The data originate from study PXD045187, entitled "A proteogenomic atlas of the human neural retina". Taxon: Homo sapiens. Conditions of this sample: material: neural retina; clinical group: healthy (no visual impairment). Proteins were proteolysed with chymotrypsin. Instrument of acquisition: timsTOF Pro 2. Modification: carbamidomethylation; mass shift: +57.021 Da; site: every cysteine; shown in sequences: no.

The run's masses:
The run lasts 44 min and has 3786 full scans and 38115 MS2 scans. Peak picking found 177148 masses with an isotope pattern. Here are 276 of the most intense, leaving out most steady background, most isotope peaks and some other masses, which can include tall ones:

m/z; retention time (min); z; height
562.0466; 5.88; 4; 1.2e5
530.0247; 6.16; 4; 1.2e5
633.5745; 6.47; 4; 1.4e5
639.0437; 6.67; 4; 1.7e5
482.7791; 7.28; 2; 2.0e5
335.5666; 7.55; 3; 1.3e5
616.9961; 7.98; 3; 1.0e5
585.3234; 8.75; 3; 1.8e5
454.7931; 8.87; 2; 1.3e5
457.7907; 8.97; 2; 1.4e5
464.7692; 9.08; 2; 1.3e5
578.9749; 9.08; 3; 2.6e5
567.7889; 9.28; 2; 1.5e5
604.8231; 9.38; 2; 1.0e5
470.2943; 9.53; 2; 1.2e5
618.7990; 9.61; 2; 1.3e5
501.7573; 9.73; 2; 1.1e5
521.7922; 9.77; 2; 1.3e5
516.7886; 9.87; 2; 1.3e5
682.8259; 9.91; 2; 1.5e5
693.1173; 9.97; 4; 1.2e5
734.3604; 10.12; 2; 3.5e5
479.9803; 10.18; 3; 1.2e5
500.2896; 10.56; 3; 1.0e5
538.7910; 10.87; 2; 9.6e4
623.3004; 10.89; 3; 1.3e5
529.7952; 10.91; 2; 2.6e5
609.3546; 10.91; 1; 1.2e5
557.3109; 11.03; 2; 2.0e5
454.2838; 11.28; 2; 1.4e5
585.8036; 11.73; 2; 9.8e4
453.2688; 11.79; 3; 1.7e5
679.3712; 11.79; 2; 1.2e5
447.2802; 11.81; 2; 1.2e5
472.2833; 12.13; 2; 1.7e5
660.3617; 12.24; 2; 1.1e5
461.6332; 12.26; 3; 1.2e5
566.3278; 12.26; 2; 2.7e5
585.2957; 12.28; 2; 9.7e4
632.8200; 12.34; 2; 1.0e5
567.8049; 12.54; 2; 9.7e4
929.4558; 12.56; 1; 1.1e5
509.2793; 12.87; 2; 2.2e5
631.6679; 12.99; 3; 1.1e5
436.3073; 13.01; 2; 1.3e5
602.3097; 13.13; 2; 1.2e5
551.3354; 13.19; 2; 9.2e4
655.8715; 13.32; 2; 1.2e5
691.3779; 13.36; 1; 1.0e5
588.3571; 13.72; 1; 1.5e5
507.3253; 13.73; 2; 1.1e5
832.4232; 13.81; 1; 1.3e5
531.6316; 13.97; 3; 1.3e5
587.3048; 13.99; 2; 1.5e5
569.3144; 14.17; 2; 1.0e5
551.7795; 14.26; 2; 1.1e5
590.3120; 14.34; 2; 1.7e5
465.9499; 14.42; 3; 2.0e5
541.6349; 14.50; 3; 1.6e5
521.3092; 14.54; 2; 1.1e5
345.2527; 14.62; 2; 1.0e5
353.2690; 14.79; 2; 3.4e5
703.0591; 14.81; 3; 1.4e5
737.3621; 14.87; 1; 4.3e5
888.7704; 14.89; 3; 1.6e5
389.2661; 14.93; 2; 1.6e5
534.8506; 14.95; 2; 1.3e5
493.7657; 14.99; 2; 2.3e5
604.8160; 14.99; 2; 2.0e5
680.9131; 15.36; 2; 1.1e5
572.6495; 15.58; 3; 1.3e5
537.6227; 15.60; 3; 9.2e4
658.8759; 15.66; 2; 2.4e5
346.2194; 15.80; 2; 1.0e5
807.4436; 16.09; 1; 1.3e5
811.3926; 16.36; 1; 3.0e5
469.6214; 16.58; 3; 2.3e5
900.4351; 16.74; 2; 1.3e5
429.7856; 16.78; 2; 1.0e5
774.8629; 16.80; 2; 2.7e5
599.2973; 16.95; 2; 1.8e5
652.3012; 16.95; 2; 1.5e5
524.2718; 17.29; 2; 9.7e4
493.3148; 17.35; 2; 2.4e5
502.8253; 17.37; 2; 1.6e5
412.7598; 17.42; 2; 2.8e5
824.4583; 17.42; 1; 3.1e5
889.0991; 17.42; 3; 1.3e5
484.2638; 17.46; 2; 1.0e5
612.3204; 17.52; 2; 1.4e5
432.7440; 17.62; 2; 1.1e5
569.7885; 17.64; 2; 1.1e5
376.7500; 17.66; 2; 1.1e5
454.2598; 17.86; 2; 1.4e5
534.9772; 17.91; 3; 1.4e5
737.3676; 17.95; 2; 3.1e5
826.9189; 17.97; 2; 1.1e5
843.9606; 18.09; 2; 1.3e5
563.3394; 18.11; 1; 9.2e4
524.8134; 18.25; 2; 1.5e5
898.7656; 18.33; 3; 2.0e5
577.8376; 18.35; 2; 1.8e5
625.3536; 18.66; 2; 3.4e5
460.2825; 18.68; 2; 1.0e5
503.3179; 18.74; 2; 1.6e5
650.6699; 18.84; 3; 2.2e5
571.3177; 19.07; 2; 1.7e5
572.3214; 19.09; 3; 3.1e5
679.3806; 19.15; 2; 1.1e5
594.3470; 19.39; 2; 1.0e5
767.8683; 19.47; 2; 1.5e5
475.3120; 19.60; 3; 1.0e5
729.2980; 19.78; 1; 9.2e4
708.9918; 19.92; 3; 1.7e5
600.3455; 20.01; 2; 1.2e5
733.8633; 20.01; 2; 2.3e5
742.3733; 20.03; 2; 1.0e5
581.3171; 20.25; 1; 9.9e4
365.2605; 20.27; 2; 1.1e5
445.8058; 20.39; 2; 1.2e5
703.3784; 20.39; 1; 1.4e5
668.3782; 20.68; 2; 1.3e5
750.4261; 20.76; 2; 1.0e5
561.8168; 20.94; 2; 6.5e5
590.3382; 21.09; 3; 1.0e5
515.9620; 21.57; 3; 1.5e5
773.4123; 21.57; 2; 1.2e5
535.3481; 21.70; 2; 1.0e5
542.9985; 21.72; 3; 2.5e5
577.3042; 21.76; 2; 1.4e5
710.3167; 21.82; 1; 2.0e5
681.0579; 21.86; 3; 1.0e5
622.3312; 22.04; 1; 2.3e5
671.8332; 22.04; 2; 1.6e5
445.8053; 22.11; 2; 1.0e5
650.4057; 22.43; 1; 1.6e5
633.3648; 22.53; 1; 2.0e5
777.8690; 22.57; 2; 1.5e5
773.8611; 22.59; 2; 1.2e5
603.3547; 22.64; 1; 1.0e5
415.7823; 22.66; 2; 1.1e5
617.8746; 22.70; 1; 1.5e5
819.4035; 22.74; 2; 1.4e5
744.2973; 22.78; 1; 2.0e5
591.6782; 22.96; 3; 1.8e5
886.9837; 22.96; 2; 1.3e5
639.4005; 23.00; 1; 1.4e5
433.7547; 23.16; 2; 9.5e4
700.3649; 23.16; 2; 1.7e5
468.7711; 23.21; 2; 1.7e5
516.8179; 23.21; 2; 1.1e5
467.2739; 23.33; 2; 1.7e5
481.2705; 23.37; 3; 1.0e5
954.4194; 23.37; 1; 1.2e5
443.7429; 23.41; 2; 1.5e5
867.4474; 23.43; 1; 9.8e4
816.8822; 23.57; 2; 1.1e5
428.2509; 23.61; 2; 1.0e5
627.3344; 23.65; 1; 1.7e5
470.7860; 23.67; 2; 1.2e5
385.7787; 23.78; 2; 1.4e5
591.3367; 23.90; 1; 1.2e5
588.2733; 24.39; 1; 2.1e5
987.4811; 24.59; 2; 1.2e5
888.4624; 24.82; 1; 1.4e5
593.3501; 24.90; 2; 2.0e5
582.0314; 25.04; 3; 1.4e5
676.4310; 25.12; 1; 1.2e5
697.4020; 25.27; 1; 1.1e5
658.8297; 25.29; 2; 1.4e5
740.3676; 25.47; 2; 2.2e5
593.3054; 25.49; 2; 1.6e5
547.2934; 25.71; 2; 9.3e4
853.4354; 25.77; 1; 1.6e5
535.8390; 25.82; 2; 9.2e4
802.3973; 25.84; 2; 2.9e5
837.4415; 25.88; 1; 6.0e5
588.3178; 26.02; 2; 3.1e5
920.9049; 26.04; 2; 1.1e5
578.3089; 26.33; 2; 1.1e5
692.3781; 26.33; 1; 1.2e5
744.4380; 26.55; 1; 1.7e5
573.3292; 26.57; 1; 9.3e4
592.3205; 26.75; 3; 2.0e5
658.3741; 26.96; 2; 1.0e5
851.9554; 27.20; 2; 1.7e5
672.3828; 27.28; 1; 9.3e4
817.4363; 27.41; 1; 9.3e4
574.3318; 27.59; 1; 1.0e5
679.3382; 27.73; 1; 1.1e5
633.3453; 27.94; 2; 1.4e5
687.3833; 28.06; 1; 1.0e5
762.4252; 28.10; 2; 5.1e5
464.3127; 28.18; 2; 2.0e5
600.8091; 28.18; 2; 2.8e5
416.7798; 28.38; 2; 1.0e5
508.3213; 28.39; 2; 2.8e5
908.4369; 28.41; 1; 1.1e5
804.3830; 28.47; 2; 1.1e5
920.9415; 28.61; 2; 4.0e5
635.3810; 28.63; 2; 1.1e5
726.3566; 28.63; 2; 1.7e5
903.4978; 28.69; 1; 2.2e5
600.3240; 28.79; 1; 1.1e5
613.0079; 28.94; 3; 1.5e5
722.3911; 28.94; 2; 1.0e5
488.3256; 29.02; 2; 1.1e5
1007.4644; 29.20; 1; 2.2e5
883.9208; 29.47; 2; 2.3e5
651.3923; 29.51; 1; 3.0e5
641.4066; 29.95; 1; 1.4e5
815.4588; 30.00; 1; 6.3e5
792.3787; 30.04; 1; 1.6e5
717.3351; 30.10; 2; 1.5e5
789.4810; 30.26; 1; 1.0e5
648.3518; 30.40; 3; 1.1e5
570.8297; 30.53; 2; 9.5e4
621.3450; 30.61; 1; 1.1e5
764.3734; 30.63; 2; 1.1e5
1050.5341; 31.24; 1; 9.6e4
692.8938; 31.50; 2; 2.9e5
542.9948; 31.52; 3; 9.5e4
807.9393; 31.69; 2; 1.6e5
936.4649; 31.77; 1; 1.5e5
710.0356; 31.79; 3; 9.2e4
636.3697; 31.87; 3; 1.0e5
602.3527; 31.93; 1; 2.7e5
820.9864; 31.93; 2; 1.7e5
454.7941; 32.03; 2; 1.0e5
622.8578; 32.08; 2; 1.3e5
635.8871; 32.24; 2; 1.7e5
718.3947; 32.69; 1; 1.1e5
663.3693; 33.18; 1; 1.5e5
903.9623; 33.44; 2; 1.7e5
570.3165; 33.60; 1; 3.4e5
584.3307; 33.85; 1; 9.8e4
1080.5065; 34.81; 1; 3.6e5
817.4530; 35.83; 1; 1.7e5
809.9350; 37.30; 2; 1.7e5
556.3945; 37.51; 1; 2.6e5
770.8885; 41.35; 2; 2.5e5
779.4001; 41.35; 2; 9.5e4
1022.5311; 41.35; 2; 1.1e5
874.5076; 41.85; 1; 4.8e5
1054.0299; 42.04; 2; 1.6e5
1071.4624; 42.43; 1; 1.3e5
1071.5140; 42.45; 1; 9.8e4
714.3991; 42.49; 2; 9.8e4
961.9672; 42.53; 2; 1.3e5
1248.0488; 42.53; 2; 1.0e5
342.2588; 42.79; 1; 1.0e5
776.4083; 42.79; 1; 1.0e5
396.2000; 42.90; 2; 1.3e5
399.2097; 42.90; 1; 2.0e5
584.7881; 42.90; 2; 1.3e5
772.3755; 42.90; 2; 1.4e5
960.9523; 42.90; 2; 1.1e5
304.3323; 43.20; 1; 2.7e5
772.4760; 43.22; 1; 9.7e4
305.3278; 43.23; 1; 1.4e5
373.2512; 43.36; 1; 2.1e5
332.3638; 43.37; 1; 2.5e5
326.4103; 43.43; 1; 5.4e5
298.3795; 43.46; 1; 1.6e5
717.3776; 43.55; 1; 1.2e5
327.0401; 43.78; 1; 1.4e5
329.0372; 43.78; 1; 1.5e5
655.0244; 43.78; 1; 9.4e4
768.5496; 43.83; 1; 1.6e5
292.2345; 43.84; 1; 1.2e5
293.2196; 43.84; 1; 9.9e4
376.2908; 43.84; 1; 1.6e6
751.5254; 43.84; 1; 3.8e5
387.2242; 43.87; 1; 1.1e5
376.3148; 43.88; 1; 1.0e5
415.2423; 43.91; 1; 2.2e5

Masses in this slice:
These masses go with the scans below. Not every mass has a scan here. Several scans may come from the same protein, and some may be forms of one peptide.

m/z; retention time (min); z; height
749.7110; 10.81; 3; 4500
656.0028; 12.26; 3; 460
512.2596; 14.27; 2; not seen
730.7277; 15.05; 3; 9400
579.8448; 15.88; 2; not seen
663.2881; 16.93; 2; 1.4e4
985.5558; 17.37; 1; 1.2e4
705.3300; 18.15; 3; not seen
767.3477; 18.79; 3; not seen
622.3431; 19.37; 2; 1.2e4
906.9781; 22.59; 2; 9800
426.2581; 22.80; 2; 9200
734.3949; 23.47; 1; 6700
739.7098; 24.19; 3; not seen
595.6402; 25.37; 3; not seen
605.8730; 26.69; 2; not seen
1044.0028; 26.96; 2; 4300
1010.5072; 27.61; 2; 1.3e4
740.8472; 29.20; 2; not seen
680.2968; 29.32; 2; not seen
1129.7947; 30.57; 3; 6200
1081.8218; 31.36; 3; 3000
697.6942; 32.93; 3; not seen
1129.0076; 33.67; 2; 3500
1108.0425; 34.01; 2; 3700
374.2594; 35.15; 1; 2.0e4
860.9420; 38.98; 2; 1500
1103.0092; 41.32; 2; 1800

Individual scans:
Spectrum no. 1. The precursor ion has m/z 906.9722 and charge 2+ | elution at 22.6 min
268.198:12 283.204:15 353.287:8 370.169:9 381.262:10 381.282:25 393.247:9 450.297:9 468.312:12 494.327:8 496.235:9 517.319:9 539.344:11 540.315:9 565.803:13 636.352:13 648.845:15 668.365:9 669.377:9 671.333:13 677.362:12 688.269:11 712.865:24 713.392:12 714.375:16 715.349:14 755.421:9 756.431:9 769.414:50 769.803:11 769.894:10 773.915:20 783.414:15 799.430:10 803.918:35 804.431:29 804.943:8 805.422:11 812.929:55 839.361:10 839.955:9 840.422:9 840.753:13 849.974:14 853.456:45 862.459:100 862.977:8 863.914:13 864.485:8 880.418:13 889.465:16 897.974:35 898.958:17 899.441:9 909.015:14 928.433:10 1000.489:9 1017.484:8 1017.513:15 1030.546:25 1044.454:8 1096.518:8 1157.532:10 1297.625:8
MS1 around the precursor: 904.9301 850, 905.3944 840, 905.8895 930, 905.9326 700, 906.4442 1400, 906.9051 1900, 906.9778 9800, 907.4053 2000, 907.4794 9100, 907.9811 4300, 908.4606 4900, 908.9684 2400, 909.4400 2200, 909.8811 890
Peptide call: APVISAEKAYHEQLSVA
How sure: 99%
Source protein: Tubulin alpha-1A chain (TUBA1A, Q71U36) (or a close relative)
Interpreted peaks:
* 381.262 = b4
* 517.319 = y5
* 539.344 = b6
* 648.845 = b12²⁺
* 668.365 = b7
* 712.865 = b13²⁺
* 769.414 = b14²⁺
* 783.414 = y7
* 803.918 = b15-H2O²⁺
* 804.431 = b15-NH3²⁺
* 804.943 = b15-NH3²⁺ 13C
* 812.929 = b15²⁺
* 853.456 = b16-H2O²⁺
* 862.459 = b16²⁺
* 862.977 = y16-NH3²⁺
* 897.974 = parent-H2O²⁺
* 928.433 = y8-H2O
* 1000.489 = y9-NH3
* 1017.513 = y9
* 1030.546 = b10

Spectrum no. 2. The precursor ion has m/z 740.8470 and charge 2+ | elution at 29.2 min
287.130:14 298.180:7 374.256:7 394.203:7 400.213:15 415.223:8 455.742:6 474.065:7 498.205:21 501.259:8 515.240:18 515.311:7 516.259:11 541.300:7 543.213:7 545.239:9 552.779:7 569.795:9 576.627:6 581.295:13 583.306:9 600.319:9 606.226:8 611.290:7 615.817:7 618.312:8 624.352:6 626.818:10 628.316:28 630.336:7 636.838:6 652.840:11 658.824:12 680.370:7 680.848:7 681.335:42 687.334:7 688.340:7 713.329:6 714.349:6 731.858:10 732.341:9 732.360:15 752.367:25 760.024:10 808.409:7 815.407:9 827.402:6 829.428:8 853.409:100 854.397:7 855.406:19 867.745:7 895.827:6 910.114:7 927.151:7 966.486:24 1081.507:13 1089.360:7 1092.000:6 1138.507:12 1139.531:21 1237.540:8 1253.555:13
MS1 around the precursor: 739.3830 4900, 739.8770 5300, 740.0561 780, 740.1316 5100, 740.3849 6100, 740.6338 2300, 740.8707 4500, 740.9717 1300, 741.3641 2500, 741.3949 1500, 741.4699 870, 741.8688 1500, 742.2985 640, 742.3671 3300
Peptide call: DLNGDLTATREEF
How sure: 99%
Source protein: Reticulocalbin-1 (RCN1, Q15293)
Interpreted peaks:
* 498.205 = b5-NH3
* 569.795 = y10²⁺
* 611.290 = b6-NH3
* 626.818 = y11²⁺
* 628.316 = b6
* 681.335 = y5
* 731.858 = parent-H2O²⁺
* 732.341 = parent-NH3²⁺
* 732.360 = parent-H2O²⁺ 13C
* 752.367 = y6
* 853.409 = y7
* 966.486 = y8
* 1081.507 = y9
* 1138.507 = y10

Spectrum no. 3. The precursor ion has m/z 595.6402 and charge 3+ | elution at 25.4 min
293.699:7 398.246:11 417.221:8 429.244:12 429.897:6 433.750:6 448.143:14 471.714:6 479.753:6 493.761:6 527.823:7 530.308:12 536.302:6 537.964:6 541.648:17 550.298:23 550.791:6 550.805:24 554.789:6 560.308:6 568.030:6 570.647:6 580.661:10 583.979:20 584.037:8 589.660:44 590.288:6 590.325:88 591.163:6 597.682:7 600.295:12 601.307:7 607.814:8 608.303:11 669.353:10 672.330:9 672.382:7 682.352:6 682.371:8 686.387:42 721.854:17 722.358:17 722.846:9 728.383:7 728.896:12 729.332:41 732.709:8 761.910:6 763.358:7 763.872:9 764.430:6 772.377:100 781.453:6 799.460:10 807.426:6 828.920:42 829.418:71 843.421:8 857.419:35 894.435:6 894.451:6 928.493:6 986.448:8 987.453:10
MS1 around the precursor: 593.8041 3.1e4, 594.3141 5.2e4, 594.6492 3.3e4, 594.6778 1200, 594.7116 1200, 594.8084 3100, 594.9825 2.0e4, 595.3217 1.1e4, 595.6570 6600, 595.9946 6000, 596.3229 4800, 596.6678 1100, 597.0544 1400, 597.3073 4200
Peptide call: KLTVEDLEKERDFY
How sure: 99%
Source protein: Microtubule-associated protein RP/EB family member 1 (MAPRE1, Q15691)
Interpreted peaks:
* 550.298 = y8²⁺
* 550.791 = y8²⁺ 13C
* 550.805 = y8²⁺ 13C
* 589.660 = parent-H2O³⁺
* 600.295 = y4
* 601.307 = y4 13C
* 607.814 = y9²⁺
* 669.353 = b6-NH3
* 672.330 = y10²⁺
* 686.387 = b6
* 721.854 = y11²⁺
* 722.358 = y11²⁺ 13C
* 728.896 = b12²⁺
* 729.332 = y5
* 763.358 = y12-H2O²⁺
* 763.872 = y12-NH3²⁺
* 772.377 = y12²⁺
* 781.453 = b7-H2O
* 799.460 = b7
* 828.920 = y13²⁺
* 829.418 = y13²⁺ 13C
* 857.419 = y6
* 928.493 = b8
* 986.448 = y7

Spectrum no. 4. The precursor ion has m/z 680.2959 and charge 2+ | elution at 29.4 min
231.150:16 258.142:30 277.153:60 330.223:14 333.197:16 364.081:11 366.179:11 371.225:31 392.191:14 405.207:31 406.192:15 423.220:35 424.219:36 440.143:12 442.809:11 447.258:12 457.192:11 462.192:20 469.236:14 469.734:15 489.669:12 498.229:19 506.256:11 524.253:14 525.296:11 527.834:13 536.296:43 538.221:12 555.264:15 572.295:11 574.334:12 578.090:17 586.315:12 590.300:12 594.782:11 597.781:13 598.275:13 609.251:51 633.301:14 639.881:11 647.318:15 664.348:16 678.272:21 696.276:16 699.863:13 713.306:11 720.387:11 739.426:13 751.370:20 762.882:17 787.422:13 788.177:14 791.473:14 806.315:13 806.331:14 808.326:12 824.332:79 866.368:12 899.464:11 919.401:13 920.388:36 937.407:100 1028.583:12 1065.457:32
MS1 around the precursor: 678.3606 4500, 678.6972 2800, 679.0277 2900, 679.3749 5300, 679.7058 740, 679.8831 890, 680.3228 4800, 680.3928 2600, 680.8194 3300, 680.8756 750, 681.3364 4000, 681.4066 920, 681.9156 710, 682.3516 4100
Peptide call: AM(ox)FDQSQIQEF
How sure: 80%
Could also be: SMFDQSQIQEF [20%]
Another sequence also explains some of the peaks.
Source protein: Myosin regulatory light chain 12B (MYL12B, O14950) (or a close relative), if the peptide is right
Interpreted peaks, taking the likeliest candidate:
* 536.296 = y4
* 609.251 = b5
* 647.318 = y5-NH3
* 664.348 = y5
* 678.272 = b6-H2O
* 696.276 = b6
* 751.370 = y6
* 806.315 = b7-H2O
* 824.332 = b7
* 919.401 = b8-H2O
* 920.388 = b8-NH3
* 937.407 = b8
* 1065.457 = b9

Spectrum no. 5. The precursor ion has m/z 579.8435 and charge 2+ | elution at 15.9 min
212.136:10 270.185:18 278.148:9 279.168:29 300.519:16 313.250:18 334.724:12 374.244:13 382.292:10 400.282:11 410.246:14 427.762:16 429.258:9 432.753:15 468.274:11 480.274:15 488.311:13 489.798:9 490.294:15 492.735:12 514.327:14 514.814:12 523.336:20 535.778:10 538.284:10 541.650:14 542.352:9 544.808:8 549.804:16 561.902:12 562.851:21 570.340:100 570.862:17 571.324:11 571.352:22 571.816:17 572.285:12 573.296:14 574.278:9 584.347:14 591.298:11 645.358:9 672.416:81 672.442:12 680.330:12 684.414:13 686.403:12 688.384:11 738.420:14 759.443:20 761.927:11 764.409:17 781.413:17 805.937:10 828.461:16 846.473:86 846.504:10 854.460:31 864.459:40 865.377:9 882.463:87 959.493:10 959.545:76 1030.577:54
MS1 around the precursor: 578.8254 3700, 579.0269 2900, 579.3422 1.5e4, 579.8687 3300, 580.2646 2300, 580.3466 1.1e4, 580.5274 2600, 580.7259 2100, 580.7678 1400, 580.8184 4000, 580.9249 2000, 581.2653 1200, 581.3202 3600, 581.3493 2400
Peptide call: KAISSPTVSRL
How sure: 99%
Source protein: Tubulin polymerization-promoting protein (TPPP, O94811)
Interpreted peaks:
* 279.168 = y5-H2O²⁺
* 480.274 = y9²⁺
* 570.862 = parent-H2O²⁺
* 571.324 = parent-NH3²⁺
* 584.347 = b6
* 672.416 = y6
* 759.443 = y7
* 828.461 = y8-H2O
* 846.473 = y8
* 854.460 = b9-NH3
* 959.545 = y9
* 1030.577 = y10

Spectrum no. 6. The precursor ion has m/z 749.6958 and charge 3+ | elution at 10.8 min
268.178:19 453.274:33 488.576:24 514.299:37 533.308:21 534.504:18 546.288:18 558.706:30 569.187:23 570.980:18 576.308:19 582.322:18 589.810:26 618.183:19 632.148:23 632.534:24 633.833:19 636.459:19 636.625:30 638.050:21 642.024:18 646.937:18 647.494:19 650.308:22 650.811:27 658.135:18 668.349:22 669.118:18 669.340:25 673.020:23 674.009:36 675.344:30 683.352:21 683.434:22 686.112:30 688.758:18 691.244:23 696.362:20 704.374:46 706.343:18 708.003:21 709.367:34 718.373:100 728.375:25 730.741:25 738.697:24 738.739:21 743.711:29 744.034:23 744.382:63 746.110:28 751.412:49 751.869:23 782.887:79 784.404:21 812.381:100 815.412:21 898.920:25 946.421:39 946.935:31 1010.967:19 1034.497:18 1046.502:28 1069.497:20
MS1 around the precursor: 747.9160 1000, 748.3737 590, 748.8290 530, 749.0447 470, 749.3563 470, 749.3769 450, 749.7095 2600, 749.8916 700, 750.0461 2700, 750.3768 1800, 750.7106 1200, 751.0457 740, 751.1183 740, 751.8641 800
Peptide call: VQKM(ox)ETKTESSGIETEPTVH
How sure: 35%
Could also be: another sequence or form [65%]
Source protein: Band 4.1-like protein 3 (EPB41L3, Q9Y2J2), if the peptide is right
Interpreted peaks:
* 546.288 = b9²⁺
* 589.810 = b10²⁺
* 683.352 = y6
* 709.367 = b13-H2O²⁺
* 718.373 = b13²⁺
* 728.375 = parent-CH4SO³⁺
* 743.711 = parent-H2O³⁺
* 744.034 = parent-NH3³⁺
* 782.887 = b14²⁺
* 812.381 = y7
* 946.421 = b17²⁺
* 946.935 = b17²⁺ 13C
* 1046.502 = b19²⁺
* 1069.497 = y10

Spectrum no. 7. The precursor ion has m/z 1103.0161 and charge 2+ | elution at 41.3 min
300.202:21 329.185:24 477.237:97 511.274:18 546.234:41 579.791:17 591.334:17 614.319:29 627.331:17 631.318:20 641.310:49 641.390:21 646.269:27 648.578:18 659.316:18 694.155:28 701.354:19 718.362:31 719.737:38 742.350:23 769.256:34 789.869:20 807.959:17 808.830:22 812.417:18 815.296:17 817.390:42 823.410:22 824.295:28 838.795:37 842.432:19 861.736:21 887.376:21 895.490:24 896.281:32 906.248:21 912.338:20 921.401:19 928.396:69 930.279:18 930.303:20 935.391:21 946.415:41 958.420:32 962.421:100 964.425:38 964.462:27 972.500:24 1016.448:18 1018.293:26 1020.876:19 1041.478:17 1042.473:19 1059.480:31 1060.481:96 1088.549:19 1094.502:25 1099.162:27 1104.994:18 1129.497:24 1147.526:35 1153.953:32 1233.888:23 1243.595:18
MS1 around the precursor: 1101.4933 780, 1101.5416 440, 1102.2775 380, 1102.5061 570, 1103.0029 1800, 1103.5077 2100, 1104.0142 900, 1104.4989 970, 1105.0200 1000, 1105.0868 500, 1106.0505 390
Peptide call: NTDNTLGTEIAIEDQICQGL
How sure: 90%
Source protein: Non-selective voltage-gated ion channel VDAC2 (VDAC2, P45880)
Interpreted peaks:
* 329.185 = int(NTL)
* 546.234 = b5
* 641.310 = b6-H2O
* 659.316 = b6
* 701.354 = y6-NH3
* 718.362 = y6
* 817.390 = b8
* 928.396 = b9-H2O
* 946.415 = b9
* 962.421 = y8
* 1041.478 = b10-H2O
* 1042.473 = b10-NH3
* 1059.480 = b10
* 1094.502 = parent-NH3²⁺
* 1129.497 = y10-NH3
* 1243.595 = b12

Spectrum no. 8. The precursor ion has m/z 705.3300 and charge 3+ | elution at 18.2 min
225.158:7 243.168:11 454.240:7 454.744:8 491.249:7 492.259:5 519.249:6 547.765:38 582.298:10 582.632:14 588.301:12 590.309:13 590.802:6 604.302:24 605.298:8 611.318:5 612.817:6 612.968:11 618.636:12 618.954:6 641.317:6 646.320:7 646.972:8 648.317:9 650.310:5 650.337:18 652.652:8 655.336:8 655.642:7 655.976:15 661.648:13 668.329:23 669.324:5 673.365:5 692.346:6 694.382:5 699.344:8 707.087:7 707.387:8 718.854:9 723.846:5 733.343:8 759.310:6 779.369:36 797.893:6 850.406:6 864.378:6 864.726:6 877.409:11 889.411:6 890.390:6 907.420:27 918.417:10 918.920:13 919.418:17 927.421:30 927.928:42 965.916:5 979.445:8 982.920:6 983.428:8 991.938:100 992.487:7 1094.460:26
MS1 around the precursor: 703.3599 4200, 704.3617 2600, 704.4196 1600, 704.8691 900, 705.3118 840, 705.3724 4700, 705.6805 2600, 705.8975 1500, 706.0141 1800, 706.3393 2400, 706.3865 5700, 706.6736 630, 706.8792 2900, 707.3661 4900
Peptide call: IQSHPESAEDLQEKCTEL
How sure: 99%
Source protein: Spectrin alpha chain, non-erythrocytic 1 (SPTAN1, Q13813)
Interpreted peaks:
* 650.310 = y5
* 668.329 = b12²⁺
* 692.346 = b6
* 699.344 = parent-H2O³⁺
* 723.846 = b13-H2O²⁺
* 779.369 = b7
* 850.406 = b8
* 889.411 = y7-H2O
* 890.390 = y7-NH3
* 907.420 = y7
* 918.417 = b16-H2O²⁺
* 918.920 = b16-NH3²⁺
* 919.418 = b16-NH3²⁺ 13C
* 927.421 = b16²⁺
* 927.928 = y16-H2O²⁺
* 979.445 = b9
* 982.920 = b17-H2O²⁺
* 983.428 = b17-NH3²⁺
* 991.938 = b17²⁺
* 1094.460 = b10

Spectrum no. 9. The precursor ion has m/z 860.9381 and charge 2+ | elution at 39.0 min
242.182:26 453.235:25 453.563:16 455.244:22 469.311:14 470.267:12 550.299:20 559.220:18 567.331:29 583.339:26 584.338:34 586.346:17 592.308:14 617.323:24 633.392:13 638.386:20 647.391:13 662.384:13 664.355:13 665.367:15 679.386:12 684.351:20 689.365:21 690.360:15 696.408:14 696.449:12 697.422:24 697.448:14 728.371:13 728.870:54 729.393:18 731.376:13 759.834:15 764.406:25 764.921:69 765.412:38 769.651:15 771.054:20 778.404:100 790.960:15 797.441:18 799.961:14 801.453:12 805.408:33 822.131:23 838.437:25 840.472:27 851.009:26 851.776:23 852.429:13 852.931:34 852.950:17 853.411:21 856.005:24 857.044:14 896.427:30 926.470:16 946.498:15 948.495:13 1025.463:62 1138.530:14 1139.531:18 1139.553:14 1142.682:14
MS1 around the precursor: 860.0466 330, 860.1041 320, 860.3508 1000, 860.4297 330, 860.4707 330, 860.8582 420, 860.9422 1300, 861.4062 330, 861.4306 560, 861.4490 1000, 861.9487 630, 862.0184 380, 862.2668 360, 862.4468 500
Peptide call: LQNNLIETMQRDVF
How sure: 99%
Source protein: Opticin (OPTC, Q9UBM4)
Interpreted peaks:
* 470.267 = int(NLIE)
* 583.339 = b5
* 617.323 = y10-H2O²⁺
* 664.355 = y5
* 679.386 = b6-NH3
* 696.408 = b6
* 728.870 = b12²⁺
* 731.376 = y12-H2O²⁺
* 778.404 = b13²⁺
* 852.429 = parent-NH3²⁺
* 896.427 = y7
* 926.470 = b8
* 1025.463 = y8
* 1138.530 = y9
* 1139.531 = y9 13C

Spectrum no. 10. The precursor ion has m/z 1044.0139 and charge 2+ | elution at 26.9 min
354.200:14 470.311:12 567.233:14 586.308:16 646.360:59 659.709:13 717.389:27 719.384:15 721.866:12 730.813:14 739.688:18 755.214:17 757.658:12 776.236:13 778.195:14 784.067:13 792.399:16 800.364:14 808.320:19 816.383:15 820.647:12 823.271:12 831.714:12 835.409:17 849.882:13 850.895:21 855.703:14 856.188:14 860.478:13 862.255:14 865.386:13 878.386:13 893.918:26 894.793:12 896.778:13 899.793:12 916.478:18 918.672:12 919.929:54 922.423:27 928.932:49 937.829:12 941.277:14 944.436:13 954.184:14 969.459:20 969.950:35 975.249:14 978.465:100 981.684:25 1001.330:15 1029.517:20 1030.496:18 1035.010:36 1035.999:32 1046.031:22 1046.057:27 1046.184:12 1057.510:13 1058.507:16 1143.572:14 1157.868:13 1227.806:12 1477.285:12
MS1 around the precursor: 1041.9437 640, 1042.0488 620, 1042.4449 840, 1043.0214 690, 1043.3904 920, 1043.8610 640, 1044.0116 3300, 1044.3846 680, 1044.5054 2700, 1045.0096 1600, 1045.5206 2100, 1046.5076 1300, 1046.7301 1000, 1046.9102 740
Peptide call: ASEAEKAEQINQAAGEASAVL
How sure: 90%
Source protein: Stomatin-like protein 2, mitochondrial (STOML2, Q9UJZ1)
Interpreted peaks:
* 646.360 = y7
* 717.389 = y8
* 816.383 = b8
* 849.882 = b17²⁺
* 916.478 = y10
* 919.929 = b19-H2O²⁺
* 928.932 = b19²⁺
* 944.436 = b9
* 969.459 = b20-H2O²⁺
* 969.950 = b20-NH3²⁺
* 978.465 = b20²⁺
* 1029.517 = a10
* 1030.496 = y11
* 1035.010 = parent-H2O²⁺
* 1057.510 = b10
* 1058.507 = b10 13C
* 1143.572 = y12

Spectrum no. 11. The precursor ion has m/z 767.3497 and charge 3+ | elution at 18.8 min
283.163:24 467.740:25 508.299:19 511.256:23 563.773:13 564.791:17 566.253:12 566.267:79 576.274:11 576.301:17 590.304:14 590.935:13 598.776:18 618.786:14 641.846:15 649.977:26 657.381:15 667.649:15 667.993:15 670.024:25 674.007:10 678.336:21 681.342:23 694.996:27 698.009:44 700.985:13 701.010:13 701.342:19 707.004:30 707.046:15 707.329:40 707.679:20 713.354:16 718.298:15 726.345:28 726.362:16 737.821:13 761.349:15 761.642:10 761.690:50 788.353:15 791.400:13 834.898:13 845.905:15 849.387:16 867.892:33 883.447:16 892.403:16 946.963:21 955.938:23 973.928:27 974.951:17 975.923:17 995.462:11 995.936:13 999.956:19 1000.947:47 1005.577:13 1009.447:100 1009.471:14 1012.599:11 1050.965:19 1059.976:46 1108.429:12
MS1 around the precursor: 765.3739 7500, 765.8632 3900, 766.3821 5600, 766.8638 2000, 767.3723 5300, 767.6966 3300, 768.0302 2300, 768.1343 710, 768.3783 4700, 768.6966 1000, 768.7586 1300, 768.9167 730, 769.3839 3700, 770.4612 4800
Peptide call: SGGTSQDTKASESSKPWPDATY
How sure: 90%
Source protein: Thyroid hormone receptor-associated protein 3 (THRAP3, Q9Y2W1)
Interpreted peaks:
* 566.253 = y5
* 576.274 = y10²⁺
* 618.786 = b13²⁺
* 726.345 = b15²⁺
* 761.349 = parent-H2O³⁺
* 761.690 = parent-NH3³⁺
* 849.387 = y7
* 867.892 = b17²⁺
* 946.963 = y17-H2O²⁺
* 955.938 = y17²⁺
* 973.928 = b19²⁺
* 1000.947 = b20-NH3²⁺
* 1009.447 = b20²⁺
* 1050.965 = b21-H2O²⁺
* 1059.976 = b21²⁺

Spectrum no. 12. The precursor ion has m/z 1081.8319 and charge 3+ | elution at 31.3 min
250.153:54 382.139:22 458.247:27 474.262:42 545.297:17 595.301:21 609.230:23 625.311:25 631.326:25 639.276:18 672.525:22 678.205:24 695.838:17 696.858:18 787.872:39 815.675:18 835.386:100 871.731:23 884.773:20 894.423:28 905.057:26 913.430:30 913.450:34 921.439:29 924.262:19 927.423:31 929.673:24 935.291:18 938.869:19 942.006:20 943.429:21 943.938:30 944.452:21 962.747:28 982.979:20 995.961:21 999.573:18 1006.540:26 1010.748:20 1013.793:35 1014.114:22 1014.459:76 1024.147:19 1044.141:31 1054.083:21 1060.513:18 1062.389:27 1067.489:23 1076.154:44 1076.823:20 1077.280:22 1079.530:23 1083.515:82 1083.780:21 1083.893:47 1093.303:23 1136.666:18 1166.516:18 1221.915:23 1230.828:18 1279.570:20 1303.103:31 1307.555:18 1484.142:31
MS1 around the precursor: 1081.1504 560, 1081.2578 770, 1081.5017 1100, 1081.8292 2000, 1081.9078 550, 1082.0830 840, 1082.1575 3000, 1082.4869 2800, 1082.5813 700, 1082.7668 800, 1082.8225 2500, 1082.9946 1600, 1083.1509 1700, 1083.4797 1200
Peptide call: NYPVPVRDDGNMPDVPSHPQDPQGPSLEW
How sure: 60%
Could also be: another sequence or form [40%]
Source protein: NADH dehydrogenase [ubiquinone] 1 alpha subcomplex subunit 3 (NDUFA3, O95167), if the peptide is right
Interpreted peaks:
* 631.326 = y5
* 695.838 = y12²⁺
* 787.872 = y14²⁺
* 835.386 = b15²⁺
* 913.450 = y8
* 927.423 = b17²⁺
* 943.429 = y17²⁺
* 943.938 = y17²⁺ 13C
* 944.452 = y17²⁺ 13C2
* 995.961 = b18²⁺
* 1076.154 = parent-NH3³⁺

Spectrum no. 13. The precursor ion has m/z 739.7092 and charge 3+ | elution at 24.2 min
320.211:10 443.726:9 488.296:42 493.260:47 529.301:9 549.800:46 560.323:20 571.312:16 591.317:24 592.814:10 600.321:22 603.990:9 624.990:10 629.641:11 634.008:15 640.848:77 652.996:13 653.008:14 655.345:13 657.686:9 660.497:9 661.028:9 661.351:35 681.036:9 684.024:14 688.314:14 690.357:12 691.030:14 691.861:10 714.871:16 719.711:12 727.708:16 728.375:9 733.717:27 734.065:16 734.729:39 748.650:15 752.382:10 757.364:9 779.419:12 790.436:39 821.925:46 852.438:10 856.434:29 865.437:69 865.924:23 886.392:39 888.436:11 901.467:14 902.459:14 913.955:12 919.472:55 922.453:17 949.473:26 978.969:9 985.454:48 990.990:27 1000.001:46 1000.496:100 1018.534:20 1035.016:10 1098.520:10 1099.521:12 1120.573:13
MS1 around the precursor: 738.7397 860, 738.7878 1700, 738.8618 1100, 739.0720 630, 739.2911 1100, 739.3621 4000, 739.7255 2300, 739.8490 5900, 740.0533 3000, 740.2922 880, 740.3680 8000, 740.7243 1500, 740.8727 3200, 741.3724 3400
Peptide call: GTREPDTEVITVEKSSPATSL
How sure: 99%
Source protein: Bcl-2-like protein 13 (BCL2L13, Q9BXK5)
Interpreted peaks:
* 640.848 = b12-H2O²⁺
* 733.717 = parent-H2O³⁺
* 757.364 = b7
* 790.436 = y8
* 821.925 = b15²⁺
* 856.434 = b16-H2O²⁺
* 865.437 = b16²⁺
* 886.392 = b8
* 901.467 = y9-H2O
* 902.459 = y9-NH3
* 913.955 = b17²⁺
* 919.472 = y9
* 949.473 = b18²⁺
* 985.454 = b9
* 990.990 = b19-H2O²⁺
* 1000.001 = b19²⁺
* 1000.496 = y10-H2O
* 1018.534 = y10
* 1035.016 = b20-NH3²⁺
* 1098.520 = b10
* 1099.521 = b10 13C

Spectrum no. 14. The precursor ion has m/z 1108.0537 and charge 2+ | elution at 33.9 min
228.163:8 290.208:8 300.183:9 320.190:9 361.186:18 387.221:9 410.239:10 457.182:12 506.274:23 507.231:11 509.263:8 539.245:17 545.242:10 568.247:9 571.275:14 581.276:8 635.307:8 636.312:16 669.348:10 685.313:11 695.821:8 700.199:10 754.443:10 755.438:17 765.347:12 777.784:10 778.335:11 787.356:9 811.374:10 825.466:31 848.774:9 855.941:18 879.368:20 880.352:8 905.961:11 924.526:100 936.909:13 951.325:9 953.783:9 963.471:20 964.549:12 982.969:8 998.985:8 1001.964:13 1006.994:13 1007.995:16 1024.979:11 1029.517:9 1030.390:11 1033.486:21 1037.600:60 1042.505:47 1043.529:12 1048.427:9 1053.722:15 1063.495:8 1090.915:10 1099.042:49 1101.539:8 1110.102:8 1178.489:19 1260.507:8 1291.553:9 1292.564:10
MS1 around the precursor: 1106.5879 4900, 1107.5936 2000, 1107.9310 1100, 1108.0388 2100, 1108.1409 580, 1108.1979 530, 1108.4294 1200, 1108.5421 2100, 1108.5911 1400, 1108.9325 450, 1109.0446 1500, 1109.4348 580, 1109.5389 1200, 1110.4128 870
Peptide call: IVRGDNVAVIGEIDEETDSAL
How sure: 99%
Source protein: U6 snRNA-associated Sm-like protein LSm8 (LSM8, O95777)
Interpreted peaks:
* 635.307 = y6
* 754.443 = b7
* 825.466 = b8
* 879.368 = y8
* 905.961 = b17²⁺
* 924.526 = b9
* 963.471 = b18²⁺
* 1001.964 = y19²⁺
* 1006.994 = b19²⁺
* 1033.486 = b20-H2O²⁺
* 1037.600 = b10
* 1042.505 = b20²⁺
* 1099.042 = parent-H2O²⁺
* 1178.489 = y11
* 1291.553 = y12
* 1292.564 = y12 13C

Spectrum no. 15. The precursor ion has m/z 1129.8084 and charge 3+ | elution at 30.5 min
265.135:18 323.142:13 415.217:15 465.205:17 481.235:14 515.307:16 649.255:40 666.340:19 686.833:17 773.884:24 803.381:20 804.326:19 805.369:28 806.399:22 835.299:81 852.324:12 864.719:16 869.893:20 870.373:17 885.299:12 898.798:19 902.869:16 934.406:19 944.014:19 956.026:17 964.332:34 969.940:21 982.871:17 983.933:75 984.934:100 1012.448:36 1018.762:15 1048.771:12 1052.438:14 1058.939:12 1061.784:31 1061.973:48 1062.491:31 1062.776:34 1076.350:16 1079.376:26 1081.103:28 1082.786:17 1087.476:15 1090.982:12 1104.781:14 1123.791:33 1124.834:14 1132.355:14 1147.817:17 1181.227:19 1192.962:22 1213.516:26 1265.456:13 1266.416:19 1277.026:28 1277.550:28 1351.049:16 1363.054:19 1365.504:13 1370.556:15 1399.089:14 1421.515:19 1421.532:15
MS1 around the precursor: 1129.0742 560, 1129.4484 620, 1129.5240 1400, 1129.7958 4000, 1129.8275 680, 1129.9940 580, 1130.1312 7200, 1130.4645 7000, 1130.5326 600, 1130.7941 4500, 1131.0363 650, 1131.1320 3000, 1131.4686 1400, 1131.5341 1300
Peptide call: SEAREDMAALEKDYEEVGVDSVEGEGEEEGE
How sure: 85%
Could also be: another sequence or form [15%]
Source protein: Tubulin alpha-1A chain (TUBA1A, Q71U36) (or a close relative)
Interpreted peaks:
* 649.255 = y6
* 666.340 = b12²⁺
* 805.369 = b14²⁺
* 835.299 = y8
* 869.893 = b15²⁺
* 934.406 = b16²⁺
* 964.332 = y9
* 983.933 = b17²⁺
* 1012.448 = b18²⁺
* 1061.973 = b19²⁺
* 1062.491 = b19²⁺ 13C
* 1123.791 = parent-H2O³⁺
* 1265.456 = y12
* 1277.026 = b23²⁺
* 1399.089 = y26-H2O²⁺
* 1421.532 = y14

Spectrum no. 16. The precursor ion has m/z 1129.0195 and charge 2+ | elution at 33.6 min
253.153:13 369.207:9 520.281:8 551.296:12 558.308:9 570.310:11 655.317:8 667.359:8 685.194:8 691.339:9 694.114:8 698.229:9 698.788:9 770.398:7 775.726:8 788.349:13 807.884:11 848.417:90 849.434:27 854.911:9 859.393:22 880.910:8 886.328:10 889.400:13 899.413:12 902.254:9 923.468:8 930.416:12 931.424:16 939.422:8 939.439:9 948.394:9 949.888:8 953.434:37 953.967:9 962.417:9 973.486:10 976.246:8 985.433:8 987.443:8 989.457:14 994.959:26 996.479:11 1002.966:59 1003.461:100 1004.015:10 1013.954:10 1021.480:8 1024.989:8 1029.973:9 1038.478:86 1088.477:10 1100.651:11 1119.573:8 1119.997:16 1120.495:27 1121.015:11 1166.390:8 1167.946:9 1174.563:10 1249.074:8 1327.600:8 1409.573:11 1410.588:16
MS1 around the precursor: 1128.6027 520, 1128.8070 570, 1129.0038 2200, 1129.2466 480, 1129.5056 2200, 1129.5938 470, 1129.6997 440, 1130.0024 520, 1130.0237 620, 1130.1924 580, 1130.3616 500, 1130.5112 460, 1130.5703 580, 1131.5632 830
Peptide call: KLSGGDDDAAGQFFPEAAQVAY
How sure: 99%
Source protein: Annexin A6 (ANXA6, P08133)
Interpreted peaks:
* 369.207 = b4-NH3
* 551.296 = y5
* 558.308 = b6
* 655.317 = b7-H2O
* 788.349 = b8
* 848.417 = y8
* 849.434 = y8 13C
* 859.393 = b9
* 880.910 = b18-NH3²⁺
* 889.400 = b18²⁺
* 930.416 = b10
* 953.434 = b19²⁺
* 987.443 = b11
* 1002.966 = b20²⁺
* 1003.461 = b20²⁺ 13C
* 1029.973 = b21-NH3²⁺
* 1038.478 = b21²⁺
* 1119.997 = parent-H2O²⁺
* 1120.495 = parent-NH3²⁺
* 1121.015 = parent-NH3²⁺ 13C
* 1327.600 = y12

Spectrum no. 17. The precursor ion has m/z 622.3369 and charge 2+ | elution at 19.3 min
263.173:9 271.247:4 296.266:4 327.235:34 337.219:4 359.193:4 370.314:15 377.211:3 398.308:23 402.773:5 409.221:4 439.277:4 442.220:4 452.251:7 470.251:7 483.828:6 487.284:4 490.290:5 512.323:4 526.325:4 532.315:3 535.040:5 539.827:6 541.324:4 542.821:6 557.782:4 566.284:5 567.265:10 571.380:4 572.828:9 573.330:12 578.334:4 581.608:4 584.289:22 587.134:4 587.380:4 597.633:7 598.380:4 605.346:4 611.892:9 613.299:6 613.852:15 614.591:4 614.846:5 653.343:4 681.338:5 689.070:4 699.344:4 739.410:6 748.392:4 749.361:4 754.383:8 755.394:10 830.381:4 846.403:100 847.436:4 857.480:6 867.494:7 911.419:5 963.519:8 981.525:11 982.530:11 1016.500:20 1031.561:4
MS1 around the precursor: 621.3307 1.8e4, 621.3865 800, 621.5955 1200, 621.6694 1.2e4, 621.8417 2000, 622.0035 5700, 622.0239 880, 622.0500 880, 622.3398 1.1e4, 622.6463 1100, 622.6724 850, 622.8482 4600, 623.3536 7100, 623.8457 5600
Peptide call: VKGIPEDKNPF
How sure: 99%
Source protein: Guanine nucleotide-binding protein G(T) subunit gamma-T1 (GNGT1, P63211) (or a close relative)
Interpreted peaks:
* 739.410 = b7
* 749.361 = y6
* 846.403 = y7
* 867.494 = b8
* 963.519 = b9-H2O
* 981.525 = b9
* 982.530 = b9 13C
* 1016.500 = y9

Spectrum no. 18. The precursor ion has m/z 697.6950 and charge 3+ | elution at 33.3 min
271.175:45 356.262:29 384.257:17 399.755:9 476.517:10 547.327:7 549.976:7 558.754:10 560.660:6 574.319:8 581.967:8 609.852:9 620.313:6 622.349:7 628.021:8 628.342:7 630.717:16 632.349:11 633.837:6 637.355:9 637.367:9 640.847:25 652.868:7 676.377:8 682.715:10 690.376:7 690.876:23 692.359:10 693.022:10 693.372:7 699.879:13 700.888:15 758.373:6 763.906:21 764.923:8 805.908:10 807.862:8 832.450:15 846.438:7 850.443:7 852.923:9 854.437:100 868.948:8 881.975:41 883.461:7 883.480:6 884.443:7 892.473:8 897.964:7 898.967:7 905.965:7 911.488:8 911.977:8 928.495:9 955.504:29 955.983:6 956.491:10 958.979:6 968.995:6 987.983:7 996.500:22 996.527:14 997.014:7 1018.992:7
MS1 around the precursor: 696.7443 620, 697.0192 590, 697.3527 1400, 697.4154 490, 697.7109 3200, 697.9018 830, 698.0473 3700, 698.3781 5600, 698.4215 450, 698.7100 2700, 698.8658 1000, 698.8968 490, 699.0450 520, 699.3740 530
Peptide call: VGNLPPDIRTKDIEDVFY
How sure: 90%
Source protein: Serine/arginine-rich splicing factor 1 (SRSF1, Q07955)
Interpreted peaks:
* 690.876 = y11-H2O²⁺
* 693.372 = b7
* 699.879 = y11²⁺
* 805.908 = y13²⁺
* 832.450 = b15²⁺
* 854.437 = y14²⁺
* 881.975 = b16²⁺
* 955.504 = b17²⁺
* 958.979 = y16-H2O²⁺
* 987.983 = y17-NH3²⁺
* 996.500 = y17²⁺
* 997.014 = y17²⁺ 13C

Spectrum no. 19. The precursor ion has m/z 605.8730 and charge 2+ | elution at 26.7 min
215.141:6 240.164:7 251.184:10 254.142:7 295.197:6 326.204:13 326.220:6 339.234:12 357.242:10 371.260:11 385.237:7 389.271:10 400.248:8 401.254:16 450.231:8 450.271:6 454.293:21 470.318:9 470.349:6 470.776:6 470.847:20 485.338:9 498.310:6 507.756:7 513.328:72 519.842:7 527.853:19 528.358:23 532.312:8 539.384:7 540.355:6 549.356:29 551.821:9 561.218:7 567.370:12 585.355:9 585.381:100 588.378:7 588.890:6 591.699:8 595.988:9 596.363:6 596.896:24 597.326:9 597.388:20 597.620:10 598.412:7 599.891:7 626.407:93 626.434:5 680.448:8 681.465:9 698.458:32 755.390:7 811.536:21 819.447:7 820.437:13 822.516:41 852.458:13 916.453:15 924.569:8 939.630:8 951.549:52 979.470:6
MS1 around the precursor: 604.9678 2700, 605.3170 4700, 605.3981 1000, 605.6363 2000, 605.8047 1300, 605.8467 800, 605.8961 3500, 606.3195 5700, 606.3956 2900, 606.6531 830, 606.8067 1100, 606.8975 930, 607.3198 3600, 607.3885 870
Peptide call: GVDKIIPVEKL
How sure: 99%
Source protein: Microtubule-associated protein RP/EB family member 3 (MAPRE3, Q9UPY8)
Interpreted peaks:
* 470.318 = y8²⁺
* 527.853 = y9²⁺
* 528.358 = y9²⁺ 13C
* 567.370 = y5-H2O
* 585.355 = y5
* 596.896 = parent-H2O²⁺
* 597.388 = parent-NH3²⁺
* 626.407 = b6
* 680.448 = y6-H2O
* 698.458 = y6
* 811.536 = y7
* 822.516 = b8
* 939.630 = y8
* 951.549 = b9

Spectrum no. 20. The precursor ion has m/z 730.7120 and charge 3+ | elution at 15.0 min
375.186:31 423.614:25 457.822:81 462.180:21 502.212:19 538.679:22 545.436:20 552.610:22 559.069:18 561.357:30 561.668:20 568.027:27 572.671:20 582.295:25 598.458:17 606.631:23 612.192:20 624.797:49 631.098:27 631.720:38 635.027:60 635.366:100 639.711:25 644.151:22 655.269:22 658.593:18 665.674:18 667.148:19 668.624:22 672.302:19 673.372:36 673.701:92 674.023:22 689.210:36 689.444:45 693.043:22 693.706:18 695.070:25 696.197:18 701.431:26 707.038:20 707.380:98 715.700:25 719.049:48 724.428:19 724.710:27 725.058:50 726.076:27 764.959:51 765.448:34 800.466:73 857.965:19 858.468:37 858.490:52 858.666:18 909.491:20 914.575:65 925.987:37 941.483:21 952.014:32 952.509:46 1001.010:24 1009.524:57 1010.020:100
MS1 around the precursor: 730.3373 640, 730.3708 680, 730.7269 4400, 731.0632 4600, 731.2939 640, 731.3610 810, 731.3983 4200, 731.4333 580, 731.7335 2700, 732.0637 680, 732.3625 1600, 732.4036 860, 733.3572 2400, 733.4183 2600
Peptide call: ATDSTDAEEDKIPKKSSVRL
How sure: 90%
Source protein: S-arrestin (SAG, P10523)
Interpreted peaks:
* 502.212 = int(EEDK)
* 561.357 = y5
* 689.444 = y6
* 707.038 = y19³⁺
* 724.710 = parent-H2O³⁺
* 725.058 = parent-NH3³⁺
* 764.959 = y13²⁺
* 765.448 = y13²⁺ 13C
* 800.466 = y14²⁺
* 857.965 = y15²⁺
* 858.468 = y15²⁺ 13C
* 914.575 = y8
* 952.014 = y17²⁺
* 952.509 = y17²⁺ 13C
* 1001.010 = y18-NH3²⁺
* 1009.524 = y18²⁺
* 1010.020 = y18²⁺ 13C

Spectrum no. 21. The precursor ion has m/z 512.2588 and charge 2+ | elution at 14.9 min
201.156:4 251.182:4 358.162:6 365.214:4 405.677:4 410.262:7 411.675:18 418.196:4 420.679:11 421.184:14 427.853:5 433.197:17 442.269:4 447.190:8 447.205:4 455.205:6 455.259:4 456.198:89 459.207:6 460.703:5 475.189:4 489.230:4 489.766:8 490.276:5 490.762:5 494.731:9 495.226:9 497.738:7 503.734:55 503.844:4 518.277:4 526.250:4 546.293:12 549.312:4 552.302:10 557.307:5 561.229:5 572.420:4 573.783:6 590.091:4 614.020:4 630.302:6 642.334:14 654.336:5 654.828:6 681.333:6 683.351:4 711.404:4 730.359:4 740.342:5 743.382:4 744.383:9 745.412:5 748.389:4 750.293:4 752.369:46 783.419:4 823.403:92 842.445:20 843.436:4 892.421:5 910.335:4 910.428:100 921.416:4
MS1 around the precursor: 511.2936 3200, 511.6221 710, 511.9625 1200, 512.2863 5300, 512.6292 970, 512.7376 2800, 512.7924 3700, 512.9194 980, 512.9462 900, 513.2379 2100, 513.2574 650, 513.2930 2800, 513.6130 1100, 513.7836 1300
Peptide call: ISAAERDVY
How sure: 99%
Source protein: Proteasome subunit beta type-1 (PSMB1, P20618)
Interpreted peaks:
* 447.205 = y8-NH3²⁺
* 681.333 = y5
* 743.382 = b7
* 752.369 = y6
* 823.403 = y7
* 842.445 = b8
* 843.436 = b8 13C
* 892.421 = y8-H2O
* 910.428 = y8

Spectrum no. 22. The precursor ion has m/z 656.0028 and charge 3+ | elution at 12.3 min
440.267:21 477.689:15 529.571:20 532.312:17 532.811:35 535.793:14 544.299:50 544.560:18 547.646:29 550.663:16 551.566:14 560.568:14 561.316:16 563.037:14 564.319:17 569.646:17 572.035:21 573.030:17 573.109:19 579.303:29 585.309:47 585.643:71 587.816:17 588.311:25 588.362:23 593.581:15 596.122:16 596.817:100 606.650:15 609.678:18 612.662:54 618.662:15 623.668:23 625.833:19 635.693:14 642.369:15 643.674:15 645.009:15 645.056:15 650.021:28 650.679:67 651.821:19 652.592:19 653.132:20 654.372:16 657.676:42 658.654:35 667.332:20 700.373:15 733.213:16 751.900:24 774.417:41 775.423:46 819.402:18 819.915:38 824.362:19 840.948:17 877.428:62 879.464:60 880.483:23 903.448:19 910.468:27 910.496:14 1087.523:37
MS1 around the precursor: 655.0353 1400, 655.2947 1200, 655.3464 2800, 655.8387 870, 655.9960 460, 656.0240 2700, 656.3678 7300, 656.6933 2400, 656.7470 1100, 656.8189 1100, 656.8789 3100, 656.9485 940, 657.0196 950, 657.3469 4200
Peptide call: VIDHTKGQPSEGESRNVL
How sure: 90%
Source protein: Glutamine amidotransferase-like class 1 domain-containing protein 3, mitochondrial (GATD3, P0DPI2)
Interpreted peaks:
* 587.816 = b11-H2O²⁺
* 588.311 = b11-NH3²⁺
* 588.362 = y5
* 596.817 = b11²⁺
* 650.021 = parent-H2O³⁺
* 700.373 = y6-NH3
* 774.417 = y7
* 819.915 = y15²⁺
* 877.428 = y16²⁺
* 879.464 = b8
* 903.448 = y8
* 1087.523 = y10

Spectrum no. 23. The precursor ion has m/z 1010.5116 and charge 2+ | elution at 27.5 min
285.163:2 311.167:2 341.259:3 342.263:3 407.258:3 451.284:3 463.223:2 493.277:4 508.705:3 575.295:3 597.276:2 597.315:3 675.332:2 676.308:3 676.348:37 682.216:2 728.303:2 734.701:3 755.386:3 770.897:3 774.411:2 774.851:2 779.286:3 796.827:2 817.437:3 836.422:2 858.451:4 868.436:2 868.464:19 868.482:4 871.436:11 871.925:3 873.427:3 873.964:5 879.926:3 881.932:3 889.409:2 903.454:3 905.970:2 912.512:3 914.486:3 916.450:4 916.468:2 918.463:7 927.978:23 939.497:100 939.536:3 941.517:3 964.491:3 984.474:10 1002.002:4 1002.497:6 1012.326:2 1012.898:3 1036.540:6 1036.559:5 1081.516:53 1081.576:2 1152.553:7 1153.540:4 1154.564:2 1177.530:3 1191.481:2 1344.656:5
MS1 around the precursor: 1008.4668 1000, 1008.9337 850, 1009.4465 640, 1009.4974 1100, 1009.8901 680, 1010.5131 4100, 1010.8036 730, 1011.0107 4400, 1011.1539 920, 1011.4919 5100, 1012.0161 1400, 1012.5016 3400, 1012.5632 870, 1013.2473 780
Peptide call: LARQGQDVAPPPNPGDQIF
How sure: 90%
Source protein: Microtubule-associated protein RP/EB family member 3 (MAPRE3, Q9UPY8)
Interpreted peaks:
* 285.163 = int(RQ)
* 451.284 = b4-H2O
* 463.223 = int(PPNPG)
* 676.348 = y6
* 868.464 = b8
* 871.436 = b17²⁺
* 871.925 = b17²⁺ 13C
* 918.463 = y17²⁺
* 927.978 = b18²⁺
* 939.497 = b9
* 984.474 = y9
* 1002.002 = parent-NH3²⁺
* 1002.497 = parent-NH3²⁺ 13C
* 1036.559 = b10
* 1081.516 = y10
* 1152.553 = y11
* 1153.540 = y11 13C

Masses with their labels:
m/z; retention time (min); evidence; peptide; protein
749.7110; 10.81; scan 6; VQKM(ox)ETKTESSGIETEPTVH (only a guess); EPB41L3, if the peptide is right
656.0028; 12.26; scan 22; VIDHTKGQPSEGESRNVL; GATD3
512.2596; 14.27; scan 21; ISAAERDVY; PSMB1
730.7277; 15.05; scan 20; ATDSTDAEEDKIPKKSSVRL; SAG
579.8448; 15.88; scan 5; KAISSPTVSRL; TPPP
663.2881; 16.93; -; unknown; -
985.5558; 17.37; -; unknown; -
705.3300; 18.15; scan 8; IQSHPESAEDLQEKCTEL; SPTAN1
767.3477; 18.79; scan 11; SGGTSQDTKASESSKPWPDATY; THRAP3
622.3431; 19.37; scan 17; VKGIPEDKNPF; GNGT1 (or a close relative)
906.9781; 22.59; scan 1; APVISAEKAYHEQLSVA; TUBA1A (or a close relative)
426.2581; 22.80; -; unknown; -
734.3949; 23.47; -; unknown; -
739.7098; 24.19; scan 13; GTREPDTEVITVEKSSPATSL; BCL2L13
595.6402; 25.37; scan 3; KLTVEDLEKERDFY; MAPRE1
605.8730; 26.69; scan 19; GVDKIIPVEKL; MAPRE3
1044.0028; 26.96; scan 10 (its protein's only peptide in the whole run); ASEAEKAEQINQAAGEASAVL; STOML2 (rests on one peptide)
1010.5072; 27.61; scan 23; LARQGQDVAPPPNPGDQIF; MAPRE3
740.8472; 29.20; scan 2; DLNGDLTATREEF; RCN1
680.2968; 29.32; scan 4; AM(ox)FDQSQIQEF (uncertain); MYL12B (or a close relative), if the peptide is right
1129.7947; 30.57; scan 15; SEAREDMAALEKDYEEVGVDSVEGEGEEEGE; TUBA1A (or a close relative)
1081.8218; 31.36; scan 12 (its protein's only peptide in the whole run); NYPVPVRDDGNMPDVPSHPQDPQGPSLEW (uncertain); NDUFA3, if the peptide is right (rests on one peptide)
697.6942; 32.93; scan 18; VGNLPPDIRTKDIEDVFY; SRSF1
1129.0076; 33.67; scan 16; KLSGGDDDAAGQFFPEAAQVAY; ANXA6
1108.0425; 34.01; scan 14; IVRGDNVAVIGEIDEETDSAL; LSM8
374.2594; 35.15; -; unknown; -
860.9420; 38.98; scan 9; LQNNLIETMQRDVF; OPTC
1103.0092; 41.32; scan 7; NTDNTLGTEIAIEDQICQGL; VDAC2

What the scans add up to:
- Scans 1 and 15: 2 peptides of Tubulin alpha-1A chain (TUBA1A, Q71U36). These scans cover residues 273-289 and 419-449 of its 451 residues. Each could also come from a close relative.
- Scans 19 and 23: 2 peptides of Microtubule-associated protein RP/EB family member 3 (MAPRE3, Q9UPY8). These scans cover residues 86-96 and 128-146 of its 281 residues.